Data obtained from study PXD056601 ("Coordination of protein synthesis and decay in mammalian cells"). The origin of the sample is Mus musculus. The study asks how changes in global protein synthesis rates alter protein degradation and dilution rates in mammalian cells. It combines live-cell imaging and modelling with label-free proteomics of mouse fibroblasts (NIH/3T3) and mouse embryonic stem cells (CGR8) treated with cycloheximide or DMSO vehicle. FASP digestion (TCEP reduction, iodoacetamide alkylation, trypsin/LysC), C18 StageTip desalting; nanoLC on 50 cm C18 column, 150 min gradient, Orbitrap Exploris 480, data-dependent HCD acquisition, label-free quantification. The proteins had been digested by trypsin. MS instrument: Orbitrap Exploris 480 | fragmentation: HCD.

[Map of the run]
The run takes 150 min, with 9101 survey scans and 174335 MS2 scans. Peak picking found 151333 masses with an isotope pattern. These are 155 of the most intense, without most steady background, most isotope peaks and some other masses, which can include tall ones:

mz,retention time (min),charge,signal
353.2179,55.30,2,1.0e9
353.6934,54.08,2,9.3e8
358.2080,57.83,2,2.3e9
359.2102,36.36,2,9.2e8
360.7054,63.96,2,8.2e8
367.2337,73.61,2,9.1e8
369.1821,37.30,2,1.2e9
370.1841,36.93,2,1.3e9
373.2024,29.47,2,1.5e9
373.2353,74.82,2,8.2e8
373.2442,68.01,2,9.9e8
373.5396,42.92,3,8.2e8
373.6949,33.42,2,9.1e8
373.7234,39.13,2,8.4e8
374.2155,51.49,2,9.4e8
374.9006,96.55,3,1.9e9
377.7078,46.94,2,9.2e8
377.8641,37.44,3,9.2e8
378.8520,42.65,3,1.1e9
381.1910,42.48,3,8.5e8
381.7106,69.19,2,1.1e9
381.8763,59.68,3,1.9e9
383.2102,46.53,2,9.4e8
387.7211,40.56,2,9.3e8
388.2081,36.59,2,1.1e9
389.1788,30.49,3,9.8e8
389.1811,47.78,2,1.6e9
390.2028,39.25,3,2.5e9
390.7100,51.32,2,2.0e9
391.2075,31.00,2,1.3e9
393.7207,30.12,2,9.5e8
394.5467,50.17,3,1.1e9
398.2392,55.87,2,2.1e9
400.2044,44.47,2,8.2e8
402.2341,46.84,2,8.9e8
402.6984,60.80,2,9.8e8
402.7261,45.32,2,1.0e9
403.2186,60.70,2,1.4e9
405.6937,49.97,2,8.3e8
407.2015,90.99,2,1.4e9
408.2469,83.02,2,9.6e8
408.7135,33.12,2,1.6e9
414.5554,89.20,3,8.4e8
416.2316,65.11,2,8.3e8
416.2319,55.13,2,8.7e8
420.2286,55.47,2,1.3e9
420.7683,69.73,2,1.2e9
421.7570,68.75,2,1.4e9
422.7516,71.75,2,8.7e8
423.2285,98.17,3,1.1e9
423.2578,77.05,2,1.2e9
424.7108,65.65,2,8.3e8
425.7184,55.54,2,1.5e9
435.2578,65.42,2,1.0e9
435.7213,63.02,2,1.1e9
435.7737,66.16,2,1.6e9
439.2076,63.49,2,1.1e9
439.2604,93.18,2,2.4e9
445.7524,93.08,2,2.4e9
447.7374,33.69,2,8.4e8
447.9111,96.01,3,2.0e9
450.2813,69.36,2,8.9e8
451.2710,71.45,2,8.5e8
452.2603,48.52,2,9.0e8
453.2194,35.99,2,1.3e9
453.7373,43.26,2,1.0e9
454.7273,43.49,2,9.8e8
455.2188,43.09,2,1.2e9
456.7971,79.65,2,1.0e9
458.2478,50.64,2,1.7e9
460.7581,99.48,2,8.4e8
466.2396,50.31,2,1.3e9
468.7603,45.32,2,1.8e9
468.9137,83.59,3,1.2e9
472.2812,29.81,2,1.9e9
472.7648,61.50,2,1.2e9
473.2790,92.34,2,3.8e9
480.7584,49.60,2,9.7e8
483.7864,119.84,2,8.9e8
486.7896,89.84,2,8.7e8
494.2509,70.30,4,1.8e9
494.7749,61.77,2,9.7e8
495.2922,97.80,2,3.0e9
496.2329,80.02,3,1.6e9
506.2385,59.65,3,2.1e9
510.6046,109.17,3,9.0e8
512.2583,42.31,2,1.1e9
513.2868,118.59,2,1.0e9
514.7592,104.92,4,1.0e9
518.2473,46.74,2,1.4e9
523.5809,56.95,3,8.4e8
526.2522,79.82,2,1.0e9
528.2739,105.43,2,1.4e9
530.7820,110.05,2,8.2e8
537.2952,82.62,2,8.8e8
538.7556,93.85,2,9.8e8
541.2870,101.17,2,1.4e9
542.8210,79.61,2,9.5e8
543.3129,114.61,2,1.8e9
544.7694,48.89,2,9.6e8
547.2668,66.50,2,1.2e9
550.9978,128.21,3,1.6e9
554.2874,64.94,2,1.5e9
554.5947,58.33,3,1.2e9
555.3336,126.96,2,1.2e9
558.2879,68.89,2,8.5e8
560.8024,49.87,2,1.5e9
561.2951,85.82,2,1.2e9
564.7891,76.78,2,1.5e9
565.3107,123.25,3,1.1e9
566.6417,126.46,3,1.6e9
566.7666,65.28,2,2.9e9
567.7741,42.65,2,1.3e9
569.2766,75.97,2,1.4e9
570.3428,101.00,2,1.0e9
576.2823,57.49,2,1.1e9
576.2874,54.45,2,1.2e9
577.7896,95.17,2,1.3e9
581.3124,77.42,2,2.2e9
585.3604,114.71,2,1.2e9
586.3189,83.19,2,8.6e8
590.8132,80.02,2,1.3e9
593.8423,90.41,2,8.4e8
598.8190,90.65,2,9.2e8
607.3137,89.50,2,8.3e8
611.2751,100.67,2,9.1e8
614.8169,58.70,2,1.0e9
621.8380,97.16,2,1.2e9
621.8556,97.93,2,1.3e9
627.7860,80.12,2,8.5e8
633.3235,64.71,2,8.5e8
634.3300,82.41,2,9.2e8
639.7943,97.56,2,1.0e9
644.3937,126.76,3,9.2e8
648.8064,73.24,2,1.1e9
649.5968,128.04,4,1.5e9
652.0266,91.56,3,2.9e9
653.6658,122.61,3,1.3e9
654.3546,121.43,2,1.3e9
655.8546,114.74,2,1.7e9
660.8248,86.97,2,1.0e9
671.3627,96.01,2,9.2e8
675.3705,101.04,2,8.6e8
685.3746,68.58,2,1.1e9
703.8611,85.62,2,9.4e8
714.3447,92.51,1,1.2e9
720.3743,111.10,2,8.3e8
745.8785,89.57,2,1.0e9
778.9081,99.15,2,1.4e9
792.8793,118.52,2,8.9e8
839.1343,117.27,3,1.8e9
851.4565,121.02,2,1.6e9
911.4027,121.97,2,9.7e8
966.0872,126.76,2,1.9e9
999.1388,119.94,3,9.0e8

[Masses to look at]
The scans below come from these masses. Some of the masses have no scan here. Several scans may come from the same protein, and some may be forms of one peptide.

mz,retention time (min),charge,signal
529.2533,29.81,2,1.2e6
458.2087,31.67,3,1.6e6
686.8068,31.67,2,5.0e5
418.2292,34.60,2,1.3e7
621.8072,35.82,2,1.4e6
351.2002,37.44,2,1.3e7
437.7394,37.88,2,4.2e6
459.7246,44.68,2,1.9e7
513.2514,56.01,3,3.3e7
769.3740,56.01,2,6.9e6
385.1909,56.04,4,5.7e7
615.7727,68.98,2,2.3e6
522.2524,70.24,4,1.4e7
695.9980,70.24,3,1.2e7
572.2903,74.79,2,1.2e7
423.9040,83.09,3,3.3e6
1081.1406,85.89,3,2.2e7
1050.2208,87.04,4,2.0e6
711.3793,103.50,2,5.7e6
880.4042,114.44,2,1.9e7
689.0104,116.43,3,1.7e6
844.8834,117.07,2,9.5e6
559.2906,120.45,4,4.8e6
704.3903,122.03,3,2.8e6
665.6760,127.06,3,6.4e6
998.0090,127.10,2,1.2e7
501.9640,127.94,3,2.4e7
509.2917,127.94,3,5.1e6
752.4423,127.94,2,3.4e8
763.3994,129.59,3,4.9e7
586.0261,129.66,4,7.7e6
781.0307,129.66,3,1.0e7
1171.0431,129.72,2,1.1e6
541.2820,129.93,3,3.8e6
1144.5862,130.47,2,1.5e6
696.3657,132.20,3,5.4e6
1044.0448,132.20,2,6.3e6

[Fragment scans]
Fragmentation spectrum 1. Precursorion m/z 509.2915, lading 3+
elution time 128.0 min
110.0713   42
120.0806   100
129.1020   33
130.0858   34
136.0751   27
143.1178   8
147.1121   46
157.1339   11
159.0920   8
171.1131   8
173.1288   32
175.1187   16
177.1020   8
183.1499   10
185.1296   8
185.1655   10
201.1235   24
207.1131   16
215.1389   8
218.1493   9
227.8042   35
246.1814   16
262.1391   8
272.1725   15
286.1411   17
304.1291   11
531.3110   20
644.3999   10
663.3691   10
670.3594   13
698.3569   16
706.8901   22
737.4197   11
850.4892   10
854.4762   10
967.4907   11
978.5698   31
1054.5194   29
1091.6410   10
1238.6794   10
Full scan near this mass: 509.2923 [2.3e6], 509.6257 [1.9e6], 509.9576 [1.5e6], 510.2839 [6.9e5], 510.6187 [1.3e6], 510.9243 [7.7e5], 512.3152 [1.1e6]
Fragment ions: -
Suggested sequence: no reliable match

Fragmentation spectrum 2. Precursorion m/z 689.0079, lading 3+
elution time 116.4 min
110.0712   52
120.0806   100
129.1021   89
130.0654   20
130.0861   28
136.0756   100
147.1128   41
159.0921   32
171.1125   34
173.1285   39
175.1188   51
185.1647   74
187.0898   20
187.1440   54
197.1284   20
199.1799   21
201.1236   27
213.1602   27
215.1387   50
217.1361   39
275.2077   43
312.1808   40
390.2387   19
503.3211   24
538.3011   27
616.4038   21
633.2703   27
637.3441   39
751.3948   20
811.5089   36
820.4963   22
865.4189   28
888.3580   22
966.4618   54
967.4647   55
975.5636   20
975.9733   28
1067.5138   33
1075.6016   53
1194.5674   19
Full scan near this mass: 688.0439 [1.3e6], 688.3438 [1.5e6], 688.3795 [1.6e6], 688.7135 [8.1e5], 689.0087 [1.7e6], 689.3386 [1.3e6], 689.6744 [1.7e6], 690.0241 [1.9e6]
Fragment ions: 120.08 imm. F | 129.10 y1-H2O+ | 130.09 y1-NH3+ | 136.08 imm. Y | 147.11 y1+ | 171.11 b2+ | 275.21 y2+ | 390.24 y3+ | 503.32 y4+ | 616.40 y5+ | 820.50 y7+ | 888.36 b9+ | 967.46 y18-H2O++
Suggested sequence: LGGSLADSYLDEGFLLDKK with an aluminium ion in place of three protons (+23.958 Da); the site is not settled, 0.40; or something unlisted, 0.60

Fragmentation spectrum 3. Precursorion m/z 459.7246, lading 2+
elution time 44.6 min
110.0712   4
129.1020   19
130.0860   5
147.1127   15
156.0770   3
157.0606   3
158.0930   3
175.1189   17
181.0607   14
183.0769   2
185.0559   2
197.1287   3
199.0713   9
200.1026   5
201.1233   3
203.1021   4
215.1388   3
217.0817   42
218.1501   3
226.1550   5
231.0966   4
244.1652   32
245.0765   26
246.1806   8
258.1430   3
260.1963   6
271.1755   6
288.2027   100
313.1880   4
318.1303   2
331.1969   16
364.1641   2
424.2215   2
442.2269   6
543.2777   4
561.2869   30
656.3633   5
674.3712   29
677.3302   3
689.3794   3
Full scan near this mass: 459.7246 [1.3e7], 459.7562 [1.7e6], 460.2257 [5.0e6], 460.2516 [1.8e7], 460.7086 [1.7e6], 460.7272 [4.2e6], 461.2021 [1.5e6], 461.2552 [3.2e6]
Fragment ions: 129.10 y1-H2O+ | 130.09 y1-NH3+ | 147.11 y1+ | 197.13 internal LT-H2O | 203.10 internal TE-CO | 215.14 internal LT | 217.08 a2+ | 226.16 y2-H2O+ | 231.10 internal TE | 244.17 y2+ | 245.08 b2+ | 313.19 y3-H2O+ | 318.13 internal TES | 331.20 y3+ | 442.23 y4-H2O+ | 543.28 y5-H2O+ | 561.29 y5+ | 656.36 y6-H2O+ | 674.37 y6+
Suggested sequence: DELTESPK, 0.90

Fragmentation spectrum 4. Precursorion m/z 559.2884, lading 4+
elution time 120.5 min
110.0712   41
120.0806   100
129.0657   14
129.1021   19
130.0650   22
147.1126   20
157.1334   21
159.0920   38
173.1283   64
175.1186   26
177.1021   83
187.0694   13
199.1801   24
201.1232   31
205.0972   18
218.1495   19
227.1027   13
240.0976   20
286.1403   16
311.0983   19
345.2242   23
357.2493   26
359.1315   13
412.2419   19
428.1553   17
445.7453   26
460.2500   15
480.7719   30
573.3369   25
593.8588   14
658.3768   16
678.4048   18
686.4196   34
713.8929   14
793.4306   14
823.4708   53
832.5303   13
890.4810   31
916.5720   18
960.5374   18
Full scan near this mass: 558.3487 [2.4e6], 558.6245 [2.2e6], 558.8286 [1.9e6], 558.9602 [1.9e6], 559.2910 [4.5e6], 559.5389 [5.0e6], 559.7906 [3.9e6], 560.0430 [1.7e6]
Fragment ions: 110.07 imm. H | 120.08 imm. F | 175.12 y1+ | 177.10 a2+ | 187.07 internal DA | 205.10 b2+ | 286.14 internal DAV | 345.22 y3+ | 412.24 y7++ | 460.25 y4+ | 480.77 y8++ | 573.34 y5+ | 593.86 y10++ | 658.38 y11++ | 686.42 y6+ | 713.89 y12-NH3++ | 823.47 y7+ | 960.54 y8+
Suggested sequence: GFQQQDSQELLHHLLDAVR, 0.99

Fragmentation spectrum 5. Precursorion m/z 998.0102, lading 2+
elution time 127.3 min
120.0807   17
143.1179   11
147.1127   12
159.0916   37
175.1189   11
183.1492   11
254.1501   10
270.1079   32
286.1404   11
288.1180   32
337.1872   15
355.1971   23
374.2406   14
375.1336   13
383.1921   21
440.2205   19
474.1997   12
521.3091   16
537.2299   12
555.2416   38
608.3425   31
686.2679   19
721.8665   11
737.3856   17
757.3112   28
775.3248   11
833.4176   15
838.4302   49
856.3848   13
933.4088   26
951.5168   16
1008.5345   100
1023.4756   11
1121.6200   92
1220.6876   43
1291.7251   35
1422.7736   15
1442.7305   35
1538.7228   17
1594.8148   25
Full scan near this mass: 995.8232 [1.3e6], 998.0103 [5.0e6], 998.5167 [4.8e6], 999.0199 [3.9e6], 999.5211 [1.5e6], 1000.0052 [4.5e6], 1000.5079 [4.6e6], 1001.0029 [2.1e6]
Fragment ions: 120.08 imm. F | 147.11 y1+ | 270.11 b3-H2O+ | 286.14 internal IGD | 288.12 b3+ | 374.24 y3+ | 375.13 internal GDMA | 383.19 b4-H2O+ | 521.31 y4+ | 555.24 b6-H2O+ | 608.34 y5+ | 737.39 y6+ | 757.31 b8-H2O+ | 775.32 b8+ | 838.43 y7+ | 856.38 b9-H2O+ | 951.52 y8+ | 1008.53 y9+ | 1121.62 y10+ | 1220.69 y11+ | 1291.73 y12+ | 1422.77 y13+ | 1594.81 y15+
Suggested sequence: EGTIGDMAVLGITESFQVK, 0.99

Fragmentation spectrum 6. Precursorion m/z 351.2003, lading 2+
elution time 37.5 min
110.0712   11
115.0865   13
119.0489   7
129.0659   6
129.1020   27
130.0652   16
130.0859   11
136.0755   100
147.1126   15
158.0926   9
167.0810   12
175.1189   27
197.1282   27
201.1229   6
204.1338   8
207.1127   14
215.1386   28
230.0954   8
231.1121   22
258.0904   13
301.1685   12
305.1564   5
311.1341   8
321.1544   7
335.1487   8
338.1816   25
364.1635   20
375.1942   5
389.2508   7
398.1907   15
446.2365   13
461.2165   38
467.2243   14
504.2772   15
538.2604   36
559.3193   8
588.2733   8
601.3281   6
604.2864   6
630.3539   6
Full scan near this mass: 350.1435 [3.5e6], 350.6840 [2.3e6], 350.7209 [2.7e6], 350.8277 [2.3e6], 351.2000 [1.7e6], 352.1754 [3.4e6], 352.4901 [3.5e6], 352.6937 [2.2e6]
Fragment ions: 115.09 a2+ | 158.09 y1-NH3+ | 175.12 y1+ | 375.19 y3+ | 446.24 y4+ | 559.32 y5+ | 630.35 y6+
Suggested sequence: AALAAER, 0.85; or something unlisted, 0.15

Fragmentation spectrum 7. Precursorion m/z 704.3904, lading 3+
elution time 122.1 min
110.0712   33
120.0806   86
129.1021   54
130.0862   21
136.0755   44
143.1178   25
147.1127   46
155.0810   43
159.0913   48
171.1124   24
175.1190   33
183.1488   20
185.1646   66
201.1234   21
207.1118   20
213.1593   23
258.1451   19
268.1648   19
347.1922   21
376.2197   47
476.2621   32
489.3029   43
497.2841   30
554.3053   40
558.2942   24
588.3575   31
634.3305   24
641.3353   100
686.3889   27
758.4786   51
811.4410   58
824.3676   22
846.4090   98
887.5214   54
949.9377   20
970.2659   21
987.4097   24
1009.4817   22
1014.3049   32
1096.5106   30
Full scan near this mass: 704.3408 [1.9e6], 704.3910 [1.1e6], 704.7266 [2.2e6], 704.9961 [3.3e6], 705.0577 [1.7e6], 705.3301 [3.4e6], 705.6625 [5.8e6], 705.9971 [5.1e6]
Fragment ions: 143.12 a2+ | 171.11 b2+ | 175.12 y1+ | 258.15 internal GIS | 268.16 b3+ | 497.28 y5+ | 554.31 y6+ | 641.34 y7+ | 811.44 y9+
Suggested sequence: GLPGIAGALGEPGPLGISGPPGAR, 0.90

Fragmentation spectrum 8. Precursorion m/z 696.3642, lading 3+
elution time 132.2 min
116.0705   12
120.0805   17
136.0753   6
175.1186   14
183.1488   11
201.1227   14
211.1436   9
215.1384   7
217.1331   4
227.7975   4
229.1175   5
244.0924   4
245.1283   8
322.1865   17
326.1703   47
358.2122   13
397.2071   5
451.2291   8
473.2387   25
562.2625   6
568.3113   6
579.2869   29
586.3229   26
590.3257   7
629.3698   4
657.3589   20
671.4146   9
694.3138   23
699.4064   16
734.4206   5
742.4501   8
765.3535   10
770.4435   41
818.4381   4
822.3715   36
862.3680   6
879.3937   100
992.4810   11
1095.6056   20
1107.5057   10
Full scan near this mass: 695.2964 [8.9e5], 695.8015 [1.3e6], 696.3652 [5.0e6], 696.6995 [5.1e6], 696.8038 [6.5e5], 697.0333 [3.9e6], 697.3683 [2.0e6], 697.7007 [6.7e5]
Fragment ions: 120.08 imm. F | 175.12 y1+ | 183.15 a2+ | 201.12 internal LD-CO | 211.14 b2+ | 217.13 internal PF-CO | 229.12 internal LD | 244.09 internal DQ | 245.13 internal PF | 322.19 y2+ | 326.17 internal PLD | 358.21 b3+ | 397.21 internal DIAP | 451.23 y3+ | 473.24 internal PFLD | 562.26 y4-NH3+ | 568.31 b5-H2O+ | 579.29 y4+ | 586.32 b5+ | 657.36 internal PFLDIA | 671.41 a6+ | 694.31 y5+ | 699.41 b6+ | 742.45 a7+ | 765.35 y6+ | 770.44 b7+ | 822.37 y7+ | 862.37 y8-NH3+ | 879.39 y8+ | 992.48 y9+ | 1095.61 b10+ | 1107.51 y10+
Suggested sequence: LPFLDIAPLDIGGADQEFR, 0.99

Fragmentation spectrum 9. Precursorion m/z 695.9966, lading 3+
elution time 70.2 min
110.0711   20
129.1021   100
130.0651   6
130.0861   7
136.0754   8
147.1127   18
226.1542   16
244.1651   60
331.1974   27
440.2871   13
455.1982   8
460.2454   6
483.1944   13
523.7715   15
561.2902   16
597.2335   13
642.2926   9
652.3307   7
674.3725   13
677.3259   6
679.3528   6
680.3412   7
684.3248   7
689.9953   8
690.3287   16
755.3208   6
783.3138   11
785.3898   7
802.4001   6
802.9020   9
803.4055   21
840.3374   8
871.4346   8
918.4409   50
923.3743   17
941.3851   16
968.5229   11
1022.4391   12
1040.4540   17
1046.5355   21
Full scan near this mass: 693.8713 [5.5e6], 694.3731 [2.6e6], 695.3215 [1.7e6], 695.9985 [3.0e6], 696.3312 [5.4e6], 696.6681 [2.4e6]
Relative to scan 3, the neutral mass is about 1167.53 Da heavier. The peaks in common include that scan's y1+, y2+, y3+, y5+ and y6+.
Fragment ions: 110.07 imm. H | 129.10 y1-H2O+ | 130.09 y1-NH3+ | 147.11 y1+ | 226.15 y2-H2O+ | 244.17 y2+ | 331.20 y3+ | 455.20 a6+ | 483.19 b6+ | 523.77 y9++ | 561.29 y5+ | 597.23 b7+ | 642.29 b13++ | 674.37 y6+ | 690.00 precursor-H2O+++ | 690.33 precursor-NH3+++ | 755.32 a8+ | 783.31 b8+ | 802.40 y14++ | 802.90 y14++ isotope | 840.34 b9+ | 918.44 y8+ | 923.37 b10-H2O+ | 941.39 b10+ | 1022.44 b11-H2O+ | 1040.45 b11+ | 1046.54 y9+
Suggested sequence: GGSGSHNWGTVKDELTESPK, 0.99

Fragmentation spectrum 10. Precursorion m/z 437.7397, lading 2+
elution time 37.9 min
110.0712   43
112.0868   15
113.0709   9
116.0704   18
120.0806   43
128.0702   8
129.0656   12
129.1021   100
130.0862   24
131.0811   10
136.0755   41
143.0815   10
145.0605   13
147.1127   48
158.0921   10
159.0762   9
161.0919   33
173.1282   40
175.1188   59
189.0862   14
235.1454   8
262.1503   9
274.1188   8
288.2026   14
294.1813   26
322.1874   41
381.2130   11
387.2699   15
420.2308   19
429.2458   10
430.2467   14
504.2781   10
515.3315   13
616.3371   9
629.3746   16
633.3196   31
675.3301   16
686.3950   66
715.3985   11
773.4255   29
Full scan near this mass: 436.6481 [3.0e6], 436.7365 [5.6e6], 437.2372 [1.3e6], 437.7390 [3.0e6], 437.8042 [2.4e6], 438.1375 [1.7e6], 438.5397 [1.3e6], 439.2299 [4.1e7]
Fragment ions: 112.09 imm. R-NH3 | 158.09 y1-NH3+ | 161.09 a2+ | 175.12 y1+ | 189.09 b2+ | 288.20 y2+ | 387.27 y3+ | 515.33 y4+ | 629.37 y5+ | 686.40 y6+ | 773.43 y7+
Suggested sequence: TSGNQVIR, 0.99

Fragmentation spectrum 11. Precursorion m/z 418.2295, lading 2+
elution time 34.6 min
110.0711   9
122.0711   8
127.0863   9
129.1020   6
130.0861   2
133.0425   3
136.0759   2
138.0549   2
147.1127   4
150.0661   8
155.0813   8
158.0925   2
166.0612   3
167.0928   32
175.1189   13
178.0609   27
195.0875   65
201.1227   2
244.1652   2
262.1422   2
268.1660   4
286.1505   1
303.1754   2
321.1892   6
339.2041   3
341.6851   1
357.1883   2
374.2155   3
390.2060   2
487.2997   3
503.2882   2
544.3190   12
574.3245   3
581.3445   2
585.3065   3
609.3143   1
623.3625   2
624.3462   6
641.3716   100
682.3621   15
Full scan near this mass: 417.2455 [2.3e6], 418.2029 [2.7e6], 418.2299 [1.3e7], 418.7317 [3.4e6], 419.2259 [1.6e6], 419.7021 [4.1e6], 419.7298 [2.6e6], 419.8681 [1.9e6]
Fragment ions: 110.07 imm. H | 127.09 internal PG-CO | 155.08 internal PG | 158.09 y1-NH3+ | 167.09 a2+ | 175.12 y1+ | 195.09 b2+ | 268.17 internal PGL | 286.15 y3-NH3+ | 303.18 y3+ | 321.19 y7++ | 339.20 internal PGLA | 357.19 y4-NH3+ | 374.22 y4+ | 487.30 y5+ | 544.32 y6+ | 624.35 y7-NH3+ | 641.37 y7+
Suggested sequence: GHPGLAGAR, 0.99

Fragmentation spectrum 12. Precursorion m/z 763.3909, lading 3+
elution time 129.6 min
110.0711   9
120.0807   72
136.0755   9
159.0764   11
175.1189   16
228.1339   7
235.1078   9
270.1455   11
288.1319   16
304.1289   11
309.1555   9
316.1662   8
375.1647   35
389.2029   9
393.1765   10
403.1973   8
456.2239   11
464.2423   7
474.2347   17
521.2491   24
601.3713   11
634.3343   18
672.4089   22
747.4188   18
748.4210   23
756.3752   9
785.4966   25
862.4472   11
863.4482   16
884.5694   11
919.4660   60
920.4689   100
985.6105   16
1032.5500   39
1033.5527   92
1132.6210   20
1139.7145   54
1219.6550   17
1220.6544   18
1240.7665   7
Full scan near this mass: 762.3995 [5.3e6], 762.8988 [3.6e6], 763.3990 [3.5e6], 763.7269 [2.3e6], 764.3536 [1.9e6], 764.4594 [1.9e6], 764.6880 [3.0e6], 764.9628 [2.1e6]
Fragment ions: 175.12 y1+ | 228.13 b2+ | 601.37 y5+ | 672.41 y6+ | 785.50 y7+ | 884.57 y8+ | 985.61 y9+
Suggested sequence: VQDDEVGDGTTSVTVLAAELLR, 0.90
Another precursor seems to contribute: ASFSVLGDILGSAMR (2+), giving 159.08 b2+ | 393.18 b4+ | 634.33 y6+ | 747.42 y7+ | 862.45 y8+

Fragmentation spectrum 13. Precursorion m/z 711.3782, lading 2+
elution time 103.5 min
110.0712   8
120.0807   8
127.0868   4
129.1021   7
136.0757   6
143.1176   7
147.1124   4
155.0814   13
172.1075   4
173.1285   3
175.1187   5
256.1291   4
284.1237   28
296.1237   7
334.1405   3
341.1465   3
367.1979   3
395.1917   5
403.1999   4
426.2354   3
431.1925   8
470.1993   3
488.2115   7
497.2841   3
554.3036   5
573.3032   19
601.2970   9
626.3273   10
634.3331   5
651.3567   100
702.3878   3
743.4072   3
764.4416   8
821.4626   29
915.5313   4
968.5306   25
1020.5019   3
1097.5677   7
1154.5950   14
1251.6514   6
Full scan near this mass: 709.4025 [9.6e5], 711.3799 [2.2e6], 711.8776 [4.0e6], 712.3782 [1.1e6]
Fragment ions: 120.08 imm. F | 127.09 internal PG-CO | 143.12 a2+ | 155.08 internal PG | 175.12 y1+ | 284.12 internal PGE | 334.14 internal GEF | 431.19 internal PGEF | 488.21 internal PGEFG | 497.28 y5+ | 554.30 y6+ | 573.30 a6+ | 601.30 b6+ | 626.33 y13++ | 634.33 y7-NH3+ | 651.36 y7+ | 764.44 y8+ | 821.46 y9+ | 968.53 y10+ | 1097.57 y11+ | 1154.60 y12+ | 1251.65 y13+
Suggested sequence: GLPGEFGLPGPAGPR, 0.99

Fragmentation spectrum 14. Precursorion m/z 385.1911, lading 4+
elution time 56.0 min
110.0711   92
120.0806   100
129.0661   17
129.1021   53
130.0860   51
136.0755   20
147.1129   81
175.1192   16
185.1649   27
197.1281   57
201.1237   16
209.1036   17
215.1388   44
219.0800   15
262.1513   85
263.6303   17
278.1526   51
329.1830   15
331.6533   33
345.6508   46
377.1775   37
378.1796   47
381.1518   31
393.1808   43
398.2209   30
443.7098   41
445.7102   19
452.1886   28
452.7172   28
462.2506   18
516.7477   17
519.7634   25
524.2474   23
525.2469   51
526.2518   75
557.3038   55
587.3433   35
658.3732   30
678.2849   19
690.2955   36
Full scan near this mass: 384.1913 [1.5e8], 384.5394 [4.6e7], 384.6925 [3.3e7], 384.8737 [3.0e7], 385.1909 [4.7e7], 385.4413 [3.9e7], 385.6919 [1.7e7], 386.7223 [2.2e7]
Fragment ions: 110.07 imm. H | 129.10 y1-H2O+ | 130.09 y1-NH3+ | 147.11 y1+ | 278.15 y2+ | 345.65 b7++ | 393.18 y3+ | 443.71 b9-H2O++ | 452.72 b9++ | 516.75 b11++ | 690.30 b7+
Suggested sequence: AAHSEGHITAGLDMK, 0.90

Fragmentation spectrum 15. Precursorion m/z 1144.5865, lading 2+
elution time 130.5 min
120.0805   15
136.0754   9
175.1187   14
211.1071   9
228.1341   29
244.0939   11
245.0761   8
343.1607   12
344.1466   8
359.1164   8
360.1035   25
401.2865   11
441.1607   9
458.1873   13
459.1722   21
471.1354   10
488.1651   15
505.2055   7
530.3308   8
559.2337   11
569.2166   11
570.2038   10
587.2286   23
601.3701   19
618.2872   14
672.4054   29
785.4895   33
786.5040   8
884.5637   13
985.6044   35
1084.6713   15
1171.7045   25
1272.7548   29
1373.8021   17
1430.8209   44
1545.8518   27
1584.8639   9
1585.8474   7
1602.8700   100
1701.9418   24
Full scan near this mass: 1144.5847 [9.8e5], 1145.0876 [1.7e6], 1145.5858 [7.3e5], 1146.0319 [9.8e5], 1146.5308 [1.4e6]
Same neutral mass as scan 12, in a different charge state. The peaks in common include scan 12's b2+, y1+, y5+, y6+, y7+, y8+ and y9+.
Fragment ions: 175.12 y1+ | 211.11 b2-NH3+ | 228.13 b2+ | 244.09 internal QD | 245.08 internal DE | 343.16 b3+ | 344.15 internal DEV | 360.10 internal DDE | 401.29 y3+ | 441.16 b4-NH3+ | 458.19 b4+ | 459.17 internal DDEV | 488.17 internal QDDE | 530.33 y4+ | 559.23 a5+ | 569.22 b5-H2O+ | 570.20 b5-NH3+ | 587.23 b5+ | 601.37 y5+ | 672.41 y6+ | 785.49 y7+ | 884.56 y8+ | 985.60 y9+ | 1084.67 y10+ | 1171.70 y11+ | 1272.75 y12+ | 1373.80 y13+ | 1430.82 y14+ | 1545.85 y15+ | 1584.86 y16-H2O+ | 1585.85 y16-NH3+ | 1602.87 y16+ | 1701.94 y17+
Suggested sequence: VQDDEVGDGTTSVTVLAAELLR, 0.99

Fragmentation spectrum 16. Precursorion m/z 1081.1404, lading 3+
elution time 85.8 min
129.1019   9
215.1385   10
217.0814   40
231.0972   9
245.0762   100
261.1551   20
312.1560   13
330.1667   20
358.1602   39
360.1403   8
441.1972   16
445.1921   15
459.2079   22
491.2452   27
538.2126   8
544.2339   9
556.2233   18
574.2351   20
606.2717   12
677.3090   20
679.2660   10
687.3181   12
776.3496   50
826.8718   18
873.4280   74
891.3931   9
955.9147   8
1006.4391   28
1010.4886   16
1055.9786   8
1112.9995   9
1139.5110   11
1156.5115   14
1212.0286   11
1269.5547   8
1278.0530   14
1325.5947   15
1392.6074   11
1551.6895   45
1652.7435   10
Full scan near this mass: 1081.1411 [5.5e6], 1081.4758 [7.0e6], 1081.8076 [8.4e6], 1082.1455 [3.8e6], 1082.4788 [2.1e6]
Fragment ions: 129.10 y1-H2O+ | 215.14 internal LT | 217.08 a2+ | 231.10 internal TE | 245.08 b2+ | 261.16 y2+ | 330.17 a3+ | 358.16 b3+ | 360.14 internal TEE | 441.20 b4-H2O+ | 445.19 internal TDLD | 459.21 b4+ | 491.25 y4+ | 556.22 b5-H2O+ | 574.24 b5+ | 606.27 y5+ | 677.31 y6+ | 679.27 internal PEGEEH | 687.32 b6+ | 776.35 y14++ | 826.87 y15++ | 873.43 y8+ | 891.39 y16++ | 955.91 y17++ | 1006.44 y18++ | 1010.49 y9+ | 1055.98 y19++ | 1113.00 y20++ | 1156.51 y21++ | 1212.03 y22-NH3++ | 1278.05 y23++ | 1325.59 y12+ | 1551.69 y14+ | 1652.74 y15+
Suggested sequence: DELTDLDQSNVTEETPEGEEHPVADTENK, 0.99

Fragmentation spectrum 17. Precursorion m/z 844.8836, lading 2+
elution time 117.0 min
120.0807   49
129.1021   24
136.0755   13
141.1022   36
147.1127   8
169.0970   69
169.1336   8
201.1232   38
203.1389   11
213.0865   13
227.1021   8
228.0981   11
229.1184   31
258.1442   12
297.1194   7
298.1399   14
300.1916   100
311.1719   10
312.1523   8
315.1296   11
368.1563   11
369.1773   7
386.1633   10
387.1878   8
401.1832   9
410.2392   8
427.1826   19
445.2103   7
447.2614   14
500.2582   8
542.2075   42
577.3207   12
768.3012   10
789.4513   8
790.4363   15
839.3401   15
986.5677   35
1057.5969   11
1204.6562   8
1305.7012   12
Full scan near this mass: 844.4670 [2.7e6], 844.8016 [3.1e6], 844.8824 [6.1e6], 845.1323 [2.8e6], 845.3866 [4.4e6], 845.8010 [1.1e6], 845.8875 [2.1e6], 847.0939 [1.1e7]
Fragment ions: 120.08 imm. F | 203.14 y2+ | 228.10 b3-H2O+ | 298.14 internal PEA | 300.19 y3+ | 315.13 b4-H2O+ | 386.16 b5-H2O+ | 427.18 internal PDVD | 445.21 internal PEAF | 447.26 y4+ | 542.21 internal PDVDD
Suggested sequence: SSASAPDVDDPEAFPAL, 0.60; or something unlisted, 0.40

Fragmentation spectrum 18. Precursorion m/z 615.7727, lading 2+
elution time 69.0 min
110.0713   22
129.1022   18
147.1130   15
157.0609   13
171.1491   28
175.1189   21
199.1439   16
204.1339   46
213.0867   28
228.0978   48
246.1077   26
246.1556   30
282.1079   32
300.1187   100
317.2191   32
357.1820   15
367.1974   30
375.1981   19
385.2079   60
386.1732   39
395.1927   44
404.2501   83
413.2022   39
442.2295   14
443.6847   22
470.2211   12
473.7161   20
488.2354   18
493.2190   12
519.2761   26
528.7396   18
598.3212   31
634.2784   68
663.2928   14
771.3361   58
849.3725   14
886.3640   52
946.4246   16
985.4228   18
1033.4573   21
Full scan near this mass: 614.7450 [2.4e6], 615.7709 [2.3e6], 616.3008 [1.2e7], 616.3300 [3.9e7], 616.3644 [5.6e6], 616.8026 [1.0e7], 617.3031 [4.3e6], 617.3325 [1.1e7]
Fragment ions: 110.07 imm. H | 157.06 b2-H2O+ | 175.12 y1+ | 228.10 b3-H2O+ | 246.11 b3+ | 246.16 y2+ | 375.20 y3+ | 386.17 y7++ | 443.68 y8++ | 493.22 y9++ | 528.74 y10++ | 634.28 y6+ | 771.34 y7+ | 886.36 y8+ | 985.42 y9+
Suggested sequence: SSAVDHGSDEAR, 0.99

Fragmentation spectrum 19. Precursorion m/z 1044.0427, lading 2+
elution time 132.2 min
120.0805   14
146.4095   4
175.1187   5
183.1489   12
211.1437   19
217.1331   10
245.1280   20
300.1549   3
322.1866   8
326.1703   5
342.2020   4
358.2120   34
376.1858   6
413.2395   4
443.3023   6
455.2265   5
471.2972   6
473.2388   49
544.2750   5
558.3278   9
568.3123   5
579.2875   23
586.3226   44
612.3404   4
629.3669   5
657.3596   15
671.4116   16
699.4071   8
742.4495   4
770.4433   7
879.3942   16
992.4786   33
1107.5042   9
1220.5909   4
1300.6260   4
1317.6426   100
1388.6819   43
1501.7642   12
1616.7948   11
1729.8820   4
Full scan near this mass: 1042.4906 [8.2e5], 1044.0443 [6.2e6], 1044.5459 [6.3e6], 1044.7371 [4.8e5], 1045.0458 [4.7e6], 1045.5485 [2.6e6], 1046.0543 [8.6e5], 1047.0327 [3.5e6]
Same neutral mass as scan 8, in a different charge state and at about the same time. The peaks in common include scan 8's b6+, b7+, y1+, y2+, y4+, y8+, y9+ and y10+.
Fragment ions: 120.08 imm. F | 175.12 y1+ | 183.15 a2+ | 211.14 b2+ | 217.13 internal PF-CO | 245.13 internal PF | 300.15 internal DIA | 322.19 y2+ | 326.17 internal PLD | 342.20 internal LDI | 358.21 b3+ | 376.19 internal FLD | 413.24 internal LDIA | 443.30 a4+ | 471.30 b4+ | 473.24 internal PFLD | 558.33 a5+ | 568.31 b5-H2O+ | 579.29 y4+ | 586.32 b5+ | 657.36 internal PFLDIA | 671.41 a6+ | 699.41 b6+ | 742.45 a7+ | 770.44 b7+ | 879.39 y8+ | 992.48 y9+ | 1107.50 y10+ | 1220.59 y11+ | 1300.63 y12-NH3+ | 1317.64 y12+ | 1388.68 y13+ | 1501.76 y14+ | 1616.79 y15+ | 1729.88 y16+
Suggested sequence: LPFLDIAPLDIGGADQEFR, 0.99

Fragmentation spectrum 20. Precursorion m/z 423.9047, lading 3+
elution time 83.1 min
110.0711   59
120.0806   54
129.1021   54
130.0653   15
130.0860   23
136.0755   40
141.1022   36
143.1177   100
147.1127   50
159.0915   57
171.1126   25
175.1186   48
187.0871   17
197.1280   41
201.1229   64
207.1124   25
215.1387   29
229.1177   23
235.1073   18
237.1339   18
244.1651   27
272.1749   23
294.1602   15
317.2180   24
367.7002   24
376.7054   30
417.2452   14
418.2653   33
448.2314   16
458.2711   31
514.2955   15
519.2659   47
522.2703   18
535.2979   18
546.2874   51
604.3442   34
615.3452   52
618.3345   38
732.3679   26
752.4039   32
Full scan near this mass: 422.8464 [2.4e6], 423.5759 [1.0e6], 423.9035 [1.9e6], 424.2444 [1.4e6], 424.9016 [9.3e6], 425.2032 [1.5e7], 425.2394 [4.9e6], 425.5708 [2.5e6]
Fragment ions: 110.07 imm. H | 136.08 imm. Y | 143.12 a2+ | 171.11 b2+ | 175.12 y1+ | 272.17 y2+ | 367.70 y6-H2O++ | 376.71 y6++ | 514.30 y4+ | 615.35 y5+ | 752.40 y6+
Suggested sequence: GLAYLHTELPR, 0.99

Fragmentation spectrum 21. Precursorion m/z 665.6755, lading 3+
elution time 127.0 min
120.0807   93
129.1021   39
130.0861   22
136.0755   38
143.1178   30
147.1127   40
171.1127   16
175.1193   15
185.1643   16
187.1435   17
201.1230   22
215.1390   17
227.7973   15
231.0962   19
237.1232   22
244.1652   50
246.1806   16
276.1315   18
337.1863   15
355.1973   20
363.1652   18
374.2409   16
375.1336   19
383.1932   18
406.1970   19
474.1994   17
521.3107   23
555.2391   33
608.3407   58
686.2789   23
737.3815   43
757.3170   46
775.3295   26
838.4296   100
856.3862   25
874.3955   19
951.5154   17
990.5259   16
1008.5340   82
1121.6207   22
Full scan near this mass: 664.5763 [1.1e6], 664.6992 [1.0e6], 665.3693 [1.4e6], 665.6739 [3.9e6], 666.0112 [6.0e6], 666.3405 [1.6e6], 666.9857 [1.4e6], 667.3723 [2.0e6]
The same neutral mass as scan 5, at another charge and at about the same time. The peaks in common include that scan's y3+, y4+, y5+, y6+, y7+, y8+, y9+ and y10+.
Fragment ions: 120.08 imm. F | 129.10 y1-H2O+ | 130.09 y1-NH3+ | 143.12 internal IG-CO | 147.11 y1+ | 171.11 internal IG | 187.14 internal TI-CO | 215.14 internal TI | 231.10 internal TE | 246.18 y2+ | 363.17 internal SFQ | 374.24 y3+ | 375.13 internal GDMA | 383.19 b4-H2O+ | 521.31 y4+ | 555.24 b6-H2O+ | 608.34 y5+ | 686.28 b7-H2O+ | 737.38 y6+ | 757.32 b8-H2O+ | 775.33 b8+ | 838.43 y7+ | 856.39 b9-H2O+ | 874.40 b9+ | 951.52 y8+ | 990.53 y9-H2O+ | 1008.53 y9+ | 1121.62 y10+
Suggested sequence: EGTIGDMAVLGITESFQVK, 0.99

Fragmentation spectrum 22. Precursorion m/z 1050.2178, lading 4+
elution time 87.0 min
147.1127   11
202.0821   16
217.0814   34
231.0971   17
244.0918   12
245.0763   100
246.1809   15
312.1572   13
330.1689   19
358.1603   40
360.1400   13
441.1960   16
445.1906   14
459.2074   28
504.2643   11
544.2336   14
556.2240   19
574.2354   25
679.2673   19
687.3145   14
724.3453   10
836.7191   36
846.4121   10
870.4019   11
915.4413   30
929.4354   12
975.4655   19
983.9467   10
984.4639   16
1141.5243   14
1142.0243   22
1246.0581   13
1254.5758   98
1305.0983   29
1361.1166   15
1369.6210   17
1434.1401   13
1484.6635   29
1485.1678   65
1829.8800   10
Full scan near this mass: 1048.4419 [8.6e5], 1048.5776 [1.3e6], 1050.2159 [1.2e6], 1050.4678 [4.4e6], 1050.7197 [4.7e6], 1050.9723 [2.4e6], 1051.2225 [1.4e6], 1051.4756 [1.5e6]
Compared with scan 16, this peptide measures about 956.44 Da heavier. Shared peaks include scan 16's b2+, b3+, b4+, b5+ and b6+. Moved by the same mass, divided by the ion's charge: scan 16's y8+ to 1829.88 (y16+ here), y14++ to 1254.58 (y22++ here), y15++ to 1305.10 (y23++ here), y16++ to 1369.62 (y24++ here), y17++ to 1434.14 (y25++ here).
Fragment ions: 147.11 y1+ | 202.08 internal SN | 217.08 a2+ | 231.10 internal TE | 244.09 internal DQ | 245.08 b2+ | 246.18 y2+ | 330.17 a3+ | 358.16 b3+ | 360.14 internal TEE | 441.20 b4-H2O+ | 445.19 internal TDLD | 459.21 b4+ | 504.26 y4+ | 556.22 b5-H2O+ | 574.24 b5+ | 679.27 internal PEGEEH | 687.31 b6+ | 724.35 y12++ | 836.72 y22+++ | 846.41 y7+ | 870.40 y23+++ | 915.44 y16++ | 975.47 y8+ | 1141.52 y20++ | 1142.02 y20++ isotope | 1246.06 y22-NH3++ | 1254.58 y22++ | 1305.10 y23++ | 1361.12 y24-NH3++ | 1369.62 y24++ | 1434.14 y25++ | 1484.66 y26++ | 1485.17 y26++ isotope | 1829.88 y16+
Suggested sequence: DELTDLDQSNVTEETPEGEEHPVADTENKENEVEEVK, 0.99

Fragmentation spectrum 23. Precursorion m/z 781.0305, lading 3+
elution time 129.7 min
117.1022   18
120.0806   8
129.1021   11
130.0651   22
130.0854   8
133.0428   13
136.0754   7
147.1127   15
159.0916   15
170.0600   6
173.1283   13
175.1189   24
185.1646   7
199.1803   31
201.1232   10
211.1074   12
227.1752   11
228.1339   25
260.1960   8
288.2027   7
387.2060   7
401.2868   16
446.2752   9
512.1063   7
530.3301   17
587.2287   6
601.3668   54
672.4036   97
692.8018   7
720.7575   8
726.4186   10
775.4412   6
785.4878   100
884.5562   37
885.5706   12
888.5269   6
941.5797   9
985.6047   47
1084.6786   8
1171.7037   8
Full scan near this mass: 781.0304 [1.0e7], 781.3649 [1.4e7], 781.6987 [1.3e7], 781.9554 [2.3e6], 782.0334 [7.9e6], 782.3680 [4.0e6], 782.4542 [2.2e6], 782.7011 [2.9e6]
Against scan 15, the neutral mass is about 52.91 Da heavier. Shared peaks include scan 15's y4+, y5+, y6+, y7+, y8+, y9+, y10+ and y11+.
Fragment ions: 173.13 internal VT-CO | 175.12 y1+ | 199.18 internal LL-CO | 201.12 internal VT | 211.11 b2-NH3+ | 227.18 internal LL | 228.13 b2+ | 288.20 y2+ | 401.29 y3+ | 530.33 y4+ | 601.37 y5+ | 672.40 y6+ | 785.49 y7+ | 884.56 y8+ | 985.60 y9+ | 1084.68 y10+ | 1171.70 y11+
Suggested sequence: VQDDEVGDGTTSVTVLAAELLR with an iron(III) ion in place of three protons (+52.911 Da) (unlocalised), 0.90

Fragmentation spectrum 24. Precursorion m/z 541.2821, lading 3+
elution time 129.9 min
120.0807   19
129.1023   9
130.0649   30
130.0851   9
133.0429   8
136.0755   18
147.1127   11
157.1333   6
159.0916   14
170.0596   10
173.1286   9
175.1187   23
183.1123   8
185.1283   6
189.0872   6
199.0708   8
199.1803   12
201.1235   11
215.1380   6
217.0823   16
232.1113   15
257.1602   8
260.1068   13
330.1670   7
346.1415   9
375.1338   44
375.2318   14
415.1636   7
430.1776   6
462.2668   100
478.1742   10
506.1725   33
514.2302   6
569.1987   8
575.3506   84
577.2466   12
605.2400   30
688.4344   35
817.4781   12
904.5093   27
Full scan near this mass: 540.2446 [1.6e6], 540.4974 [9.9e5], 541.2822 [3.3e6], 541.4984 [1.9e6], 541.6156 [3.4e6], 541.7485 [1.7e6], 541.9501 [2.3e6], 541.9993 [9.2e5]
Fragment ions: 133.04 a1+ | 173.13 internal IS-CO | 175.12 y1+ | 183.11 internal IS-H2O | 189.09 internal ST | 199.07 internal SE-H2O | 201.12 internal IS | 217.08 internal SE | 232.11 a2+ | 257.16 y2-NH3+ | 260.11 b2+ | 330.17 internal ISE | 346.14 internal VDM | 375.13 b3+ | 375.23 y3+ | 462.27 y4+ | 506.17 b4+ | 575.35 y5+ | 577.25 a5+ | 605.24 b5+ | 688.43 y6+ | 817.48 y7+ | 904.51 y8+
Suggested sequence: C[+57.0215]VDMVISELISTVR, 0.99

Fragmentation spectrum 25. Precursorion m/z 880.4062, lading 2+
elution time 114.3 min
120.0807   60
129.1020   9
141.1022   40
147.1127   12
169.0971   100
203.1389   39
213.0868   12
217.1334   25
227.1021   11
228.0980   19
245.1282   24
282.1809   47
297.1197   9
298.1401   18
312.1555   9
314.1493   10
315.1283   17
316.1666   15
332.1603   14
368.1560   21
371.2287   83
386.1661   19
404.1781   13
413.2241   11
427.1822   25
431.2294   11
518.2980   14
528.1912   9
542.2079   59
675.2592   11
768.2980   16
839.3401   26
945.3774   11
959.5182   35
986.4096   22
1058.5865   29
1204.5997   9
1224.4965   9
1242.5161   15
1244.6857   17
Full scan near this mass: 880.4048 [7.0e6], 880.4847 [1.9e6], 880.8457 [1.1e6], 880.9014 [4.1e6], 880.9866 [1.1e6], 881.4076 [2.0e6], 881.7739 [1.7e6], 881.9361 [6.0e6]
Fragment ions: 120.08 imm. F | 203.14 y2+ | 228.10 b3-H2O+ | 282.18 internal PAL | 298.14 internal PEA | 312.16 internal PDV | 315.13 b4-H2O+ | 316.17 internal AFP | 371.23 y4+ | 386.17 b5-H2O+ | 404.18 b5+ | 427.18 internal PDVD | 518.30 y5+ | 542.21 internal PDVDD | 945.38 b10+ | 1224.50 b13-H2O+ | 1242.52 b13+
Suggested sequence: SSASAPDVDDPEAFPALA, 0.90

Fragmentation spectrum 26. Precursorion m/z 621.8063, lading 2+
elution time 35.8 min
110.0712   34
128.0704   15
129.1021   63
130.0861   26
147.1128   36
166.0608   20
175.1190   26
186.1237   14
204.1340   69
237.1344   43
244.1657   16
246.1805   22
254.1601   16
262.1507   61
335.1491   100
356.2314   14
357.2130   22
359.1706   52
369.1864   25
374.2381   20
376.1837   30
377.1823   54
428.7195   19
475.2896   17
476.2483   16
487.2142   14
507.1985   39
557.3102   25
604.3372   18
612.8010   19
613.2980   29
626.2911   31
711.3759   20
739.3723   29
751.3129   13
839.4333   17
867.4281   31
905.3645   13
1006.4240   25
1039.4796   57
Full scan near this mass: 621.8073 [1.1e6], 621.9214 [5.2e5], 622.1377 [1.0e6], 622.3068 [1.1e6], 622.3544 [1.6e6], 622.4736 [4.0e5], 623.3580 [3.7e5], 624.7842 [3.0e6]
Fragment ions: 129.10 y1-H2O+ | 130.09 y1-NH3+ | 147.11 y1+ | 186.12 y2-H2O+ | 204.13 y2+ | 237.13 b2-NH3+ | 254.16 b2+ | 369.19 b3+ | 376.18 y4+ | 428.72 y8-H2O++ | 487.21 y5-NH3+ | 612.80 precursor-H2O++ | 613.30 precursor-NH3++ | 626.29 b5+ | 711.38 a6+ | 739.37 b6+ | 839.43 a7+ | 867.43 b7+ | 1039.48 b9+
Suggested sequence: RPDQQ[+0.9840]LQGDGK, 0.55; or RPDQ[+0.9840]QLQGDGK, 0.40
Too few site-determining ions to place the modification firmly.

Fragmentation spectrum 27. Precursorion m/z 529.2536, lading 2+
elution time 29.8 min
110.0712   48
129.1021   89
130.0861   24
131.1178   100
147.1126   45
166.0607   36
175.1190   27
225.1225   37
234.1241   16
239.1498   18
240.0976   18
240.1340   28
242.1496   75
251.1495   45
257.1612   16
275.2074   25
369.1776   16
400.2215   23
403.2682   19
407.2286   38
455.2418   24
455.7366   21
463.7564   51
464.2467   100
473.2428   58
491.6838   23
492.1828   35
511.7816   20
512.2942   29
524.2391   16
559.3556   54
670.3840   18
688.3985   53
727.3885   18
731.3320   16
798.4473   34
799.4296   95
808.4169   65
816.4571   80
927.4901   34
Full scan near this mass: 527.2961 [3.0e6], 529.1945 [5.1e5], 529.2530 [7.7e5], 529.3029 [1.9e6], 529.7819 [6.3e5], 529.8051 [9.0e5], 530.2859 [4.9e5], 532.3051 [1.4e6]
Fragment ions: 110.07 imm. H | 175.12 y1+ | 512.29 y4+ | 727.39 y6+
Suggested sequence: NSESQHSLR, 0.90

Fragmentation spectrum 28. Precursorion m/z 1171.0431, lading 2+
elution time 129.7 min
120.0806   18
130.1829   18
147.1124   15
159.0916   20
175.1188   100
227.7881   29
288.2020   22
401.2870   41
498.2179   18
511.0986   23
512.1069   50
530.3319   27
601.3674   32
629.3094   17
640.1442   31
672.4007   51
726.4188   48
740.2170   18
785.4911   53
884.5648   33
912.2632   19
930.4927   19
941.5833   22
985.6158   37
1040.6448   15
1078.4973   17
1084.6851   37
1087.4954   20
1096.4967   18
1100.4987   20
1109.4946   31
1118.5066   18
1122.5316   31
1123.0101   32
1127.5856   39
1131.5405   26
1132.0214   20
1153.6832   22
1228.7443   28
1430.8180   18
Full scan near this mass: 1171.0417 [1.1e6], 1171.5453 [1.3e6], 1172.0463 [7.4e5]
Same neutral mass as scan 23, at another charge and at about the same time. A modification may sit on another residue here, which would move the fragments between the two sites. The peaks in common include scan 23's y3+, y4+, y5+, y6+, y7+, y8+, y9+ and y10+.
Fragment ions: 175.12 y1+ | 288.20 y2+ | 401.29 y3+ | 511.10 b4+ | 530.33 y4+ | 601.37 y5+ | 640.14 b5+ | 672.40 y6+ | 785.49 y7+ | 884.56 y8+ | 985.62 y9+ | 1084.69 y10+ | 1153.68 y11-H2O+ | 1430.82 y14+
Suggested sequence: VQDDEVGDGTTSVTVLAAELLR, carrying an iron(III) ion in place of three protons (+52.911 Da) at an undetermined site, 0.90

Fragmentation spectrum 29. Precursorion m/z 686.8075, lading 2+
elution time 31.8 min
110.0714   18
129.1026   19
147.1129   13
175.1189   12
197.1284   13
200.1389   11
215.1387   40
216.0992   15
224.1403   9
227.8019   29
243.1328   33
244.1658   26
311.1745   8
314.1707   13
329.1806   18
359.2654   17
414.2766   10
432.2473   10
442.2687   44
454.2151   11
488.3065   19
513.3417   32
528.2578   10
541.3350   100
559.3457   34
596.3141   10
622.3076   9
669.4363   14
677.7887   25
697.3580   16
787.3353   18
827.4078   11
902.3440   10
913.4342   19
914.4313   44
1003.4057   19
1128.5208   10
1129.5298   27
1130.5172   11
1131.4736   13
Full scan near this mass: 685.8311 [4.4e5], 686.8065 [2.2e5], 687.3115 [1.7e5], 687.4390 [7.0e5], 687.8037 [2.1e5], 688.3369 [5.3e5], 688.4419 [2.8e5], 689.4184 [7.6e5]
Fragment ions: 110.07 imm. H | 175.12 y1+ | 224.14 b2-H2O+ | 528.26 y4+ | 787.34 y7+ | 902.34 y8+ | 1003.41 y9+ | 1131.47 y10+
Suggested sequence: QLQTDSGDEHSR, 0.90

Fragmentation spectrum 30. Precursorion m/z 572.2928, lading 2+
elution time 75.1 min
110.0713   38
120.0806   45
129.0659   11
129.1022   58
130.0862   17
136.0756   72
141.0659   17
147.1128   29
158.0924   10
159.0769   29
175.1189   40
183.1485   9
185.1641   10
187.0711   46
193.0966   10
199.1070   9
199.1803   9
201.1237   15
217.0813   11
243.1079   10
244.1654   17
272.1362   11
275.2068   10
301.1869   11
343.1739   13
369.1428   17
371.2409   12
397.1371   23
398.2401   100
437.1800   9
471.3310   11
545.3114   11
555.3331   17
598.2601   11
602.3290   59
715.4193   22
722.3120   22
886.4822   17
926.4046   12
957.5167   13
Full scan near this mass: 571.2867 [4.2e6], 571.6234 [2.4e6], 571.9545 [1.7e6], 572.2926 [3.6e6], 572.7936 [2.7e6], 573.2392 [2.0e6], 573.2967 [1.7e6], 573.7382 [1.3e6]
Fragment ions: 120.08 imm. F | 129.07 internal AG | 129.10 y1-H2O+ | 130.09 y1-NH3+ | 147.11 y1+ | 159.08 a2+ | 187.07 b2+ | 243.11 internal AGN | 244.17 y2+ | 301.19 y3+ | 398.24 y4+ | 545.31 y5+ | 602.33 y6+ | 715.42 y7+ | 886.48 y9+ | 957.52 y10+
Suggested sequence: GEAGNIGFPGPK, 0.99

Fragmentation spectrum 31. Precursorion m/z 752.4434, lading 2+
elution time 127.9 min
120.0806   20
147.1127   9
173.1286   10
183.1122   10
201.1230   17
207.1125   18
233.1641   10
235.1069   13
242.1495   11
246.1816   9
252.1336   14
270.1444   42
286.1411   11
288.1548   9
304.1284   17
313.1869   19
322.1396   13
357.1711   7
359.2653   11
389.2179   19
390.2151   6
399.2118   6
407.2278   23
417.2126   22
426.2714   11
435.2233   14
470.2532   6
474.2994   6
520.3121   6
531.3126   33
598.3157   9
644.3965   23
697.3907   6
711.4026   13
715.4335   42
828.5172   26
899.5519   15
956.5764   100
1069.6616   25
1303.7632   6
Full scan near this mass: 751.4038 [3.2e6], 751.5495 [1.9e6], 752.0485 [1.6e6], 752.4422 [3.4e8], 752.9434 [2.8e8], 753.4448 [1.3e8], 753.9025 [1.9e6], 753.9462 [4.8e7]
Fragment ions: 120.08 imm. F | 147.11 y1+ | 173.13 a2+ | 183.11 b2-H2O+ | 201.12 b2+ | 207.11 internal SF-CO | 235.11 internal SF | 242.15 internal IGA | 246.18 y2+ | 270.14 b3-H2O+ | 286.14 internal IGD | 288.15 b3+ | 304.13 internal SSF-H2O | 313.19 internal GAIA | 322.14 internal SSF | 359.27 y3+ | 389.22 internal FIGA | 407.23 a4+ | 417.21 b4-H2O+ | 435.22 b4+ | 531.31 y5+ | 644.40 y6+ | 715.43 y7+ | 828.52 y8+ | 899.55 y9+ | 956.58 y10+ | 1069.66 y11+ | 1303.76 y13+
Suggested sequence: LSSFIGAIAIGDLVK, 0.99

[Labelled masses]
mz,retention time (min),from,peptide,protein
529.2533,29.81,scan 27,NSESQHSLR,Usp45
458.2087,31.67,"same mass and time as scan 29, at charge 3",QLQTDSGDEHSR,Ttc5
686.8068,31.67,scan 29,QLQTDSGDEHSR,Ttc5
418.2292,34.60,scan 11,GHPGLAGAR,Col1a2
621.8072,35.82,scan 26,RPDQQ[+0.9840]LQGDGK (site uncertain),Serbp1
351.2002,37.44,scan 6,AALAAER,Dnm1 (or a close relative)
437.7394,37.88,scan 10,TSGNQVIR,a variant or close relative of Dnm1
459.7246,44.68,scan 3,DELTESPK,Serbp1
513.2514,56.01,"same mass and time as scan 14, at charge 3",AAHSEGHITAGLDMK,Cct2
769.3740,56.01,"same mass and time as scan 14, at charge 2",AAHSEGHITAGLDMK,Cct2
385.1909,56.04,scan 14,AAHSEGHITAGLDMK,Cct2
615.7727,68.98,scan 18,SSAVDHGSDEAR,Cct2
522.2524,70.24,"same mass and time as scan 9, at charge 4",GGSGSHNWGTVKDELTESPK,Serbp1
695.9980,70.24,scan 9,GGSGSHNWGTVKDELTESPK,Serbp1
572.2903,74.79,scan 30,GEAGNIGFPGPK,Col1a2
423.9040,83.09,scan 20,GLAYLHTELPR,Bmpr2
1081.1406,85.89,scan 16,DELTDLDQSNVTEETPEGEEHPVADTENK,a variant or close relative of Serbp1
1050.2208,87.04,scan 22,DELTDLDQSNVTEETPEGEEHPVADTENKENEVEEVK,a variant or close relative of Serbp1
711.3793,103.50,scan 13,GLPGEFGLPGPAGPR,Col1a2
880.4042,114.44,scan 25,SSASAPDVDDPEAFPALA,Serbp1
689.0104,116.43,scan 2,LGGSLADSYLDEGFLLDKK + an aluminium ion in place of three protons (+23.958 Da) (site open) (only a guess),"Cct2, if the peptide is right"
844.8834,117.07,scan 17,SSASAPDVDDPEAFPAL (uncertain),"Serbp1, if the peptide is right"
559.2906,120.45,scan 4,GFQQQDSQELLHHLLDAVR,Usp45
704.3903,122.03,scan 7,GLPGIAGALGEPGPLGISGPPGAR,Col1a2
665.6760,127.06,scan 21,EGTIGDMAVLGITESFQVK,Cct2
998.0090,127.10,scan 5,EGTIGDMAVLGITESFQVK,Cct2
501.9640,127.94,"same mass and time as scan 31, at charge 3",LSSFIGAIAIGDLVK,Cct2
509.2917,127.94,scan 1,no label,-
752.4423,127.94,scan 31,LSSFIGAIAIGDLVK,Cct2
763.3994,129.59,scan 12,VQDDEVGDGTTSVTVLAAELLR,Cct2
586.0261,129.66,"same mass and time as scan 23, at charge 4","VQDDEVGDGTTSVTVLAAELLR and an iron(III) ion in place of three protons (+52.911 Da), position not fixed by the fragments",Cct2
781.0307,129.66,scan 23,VQDDEVGDGTTSVTVLAAELLR + an iron(III) ion in place of three protons (+52.911 Da) (site open),Cct2
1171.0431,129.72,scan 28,VQDDEVGDGTTSVTVLAAELLR + an iron(III) ion in place of three protons (+52.911 Da) (site open),Cct2
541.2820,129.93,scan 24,C[+57.0215]VDMVISELISTVR,Dnm1
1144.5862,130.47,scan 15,VQDDEVGDGTTSVTVLAAELLR,Cct2
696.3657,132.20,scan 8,LPFLDIAPLDIGGADQEFR,Col1a2
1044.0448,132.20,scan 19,LPFLDIAPLDIGGADQEFR,Col1a2

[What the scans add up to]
- Scans 3, 9, 16, 22, 25 and 26: 6 peptides of SERPINE1 mRNA-binding protein 1 (Serbp1, Q9CY58) or of its close relatives. Scan 17 may belong here too.
- Scans 4 and 27: 2 peptides of Ubiquitin carboxyl-terminal hydrolase 45 (Usp45, Q8K387). These scans cover residues 96-104 and 289-307 of its 813 residues.
- Scans 5, 12, 14, 15, 18, 21, 23, 28 and 31: 5 peptides of T-complex protein 1 subunit beta (Cct2, P80314). These scans cover residues 26-40, 90-111, 143-154 and 467-500 of its 535 residues. Scan 2 may belong here too.
- Scans 6, 10 and 24: 3 peptides of Dynamin-1 (Dnm1, P39053) or of its close relatives.
- Scans 7, 8, 11, 13, 19 and 30: 5 peptides of Collagen alpha-2(I) chain (Col1a2, Q01149). These scans cover residues 493-504, 517-525, 580-594, 889-912 and 1345-1363 of its 1372 residues.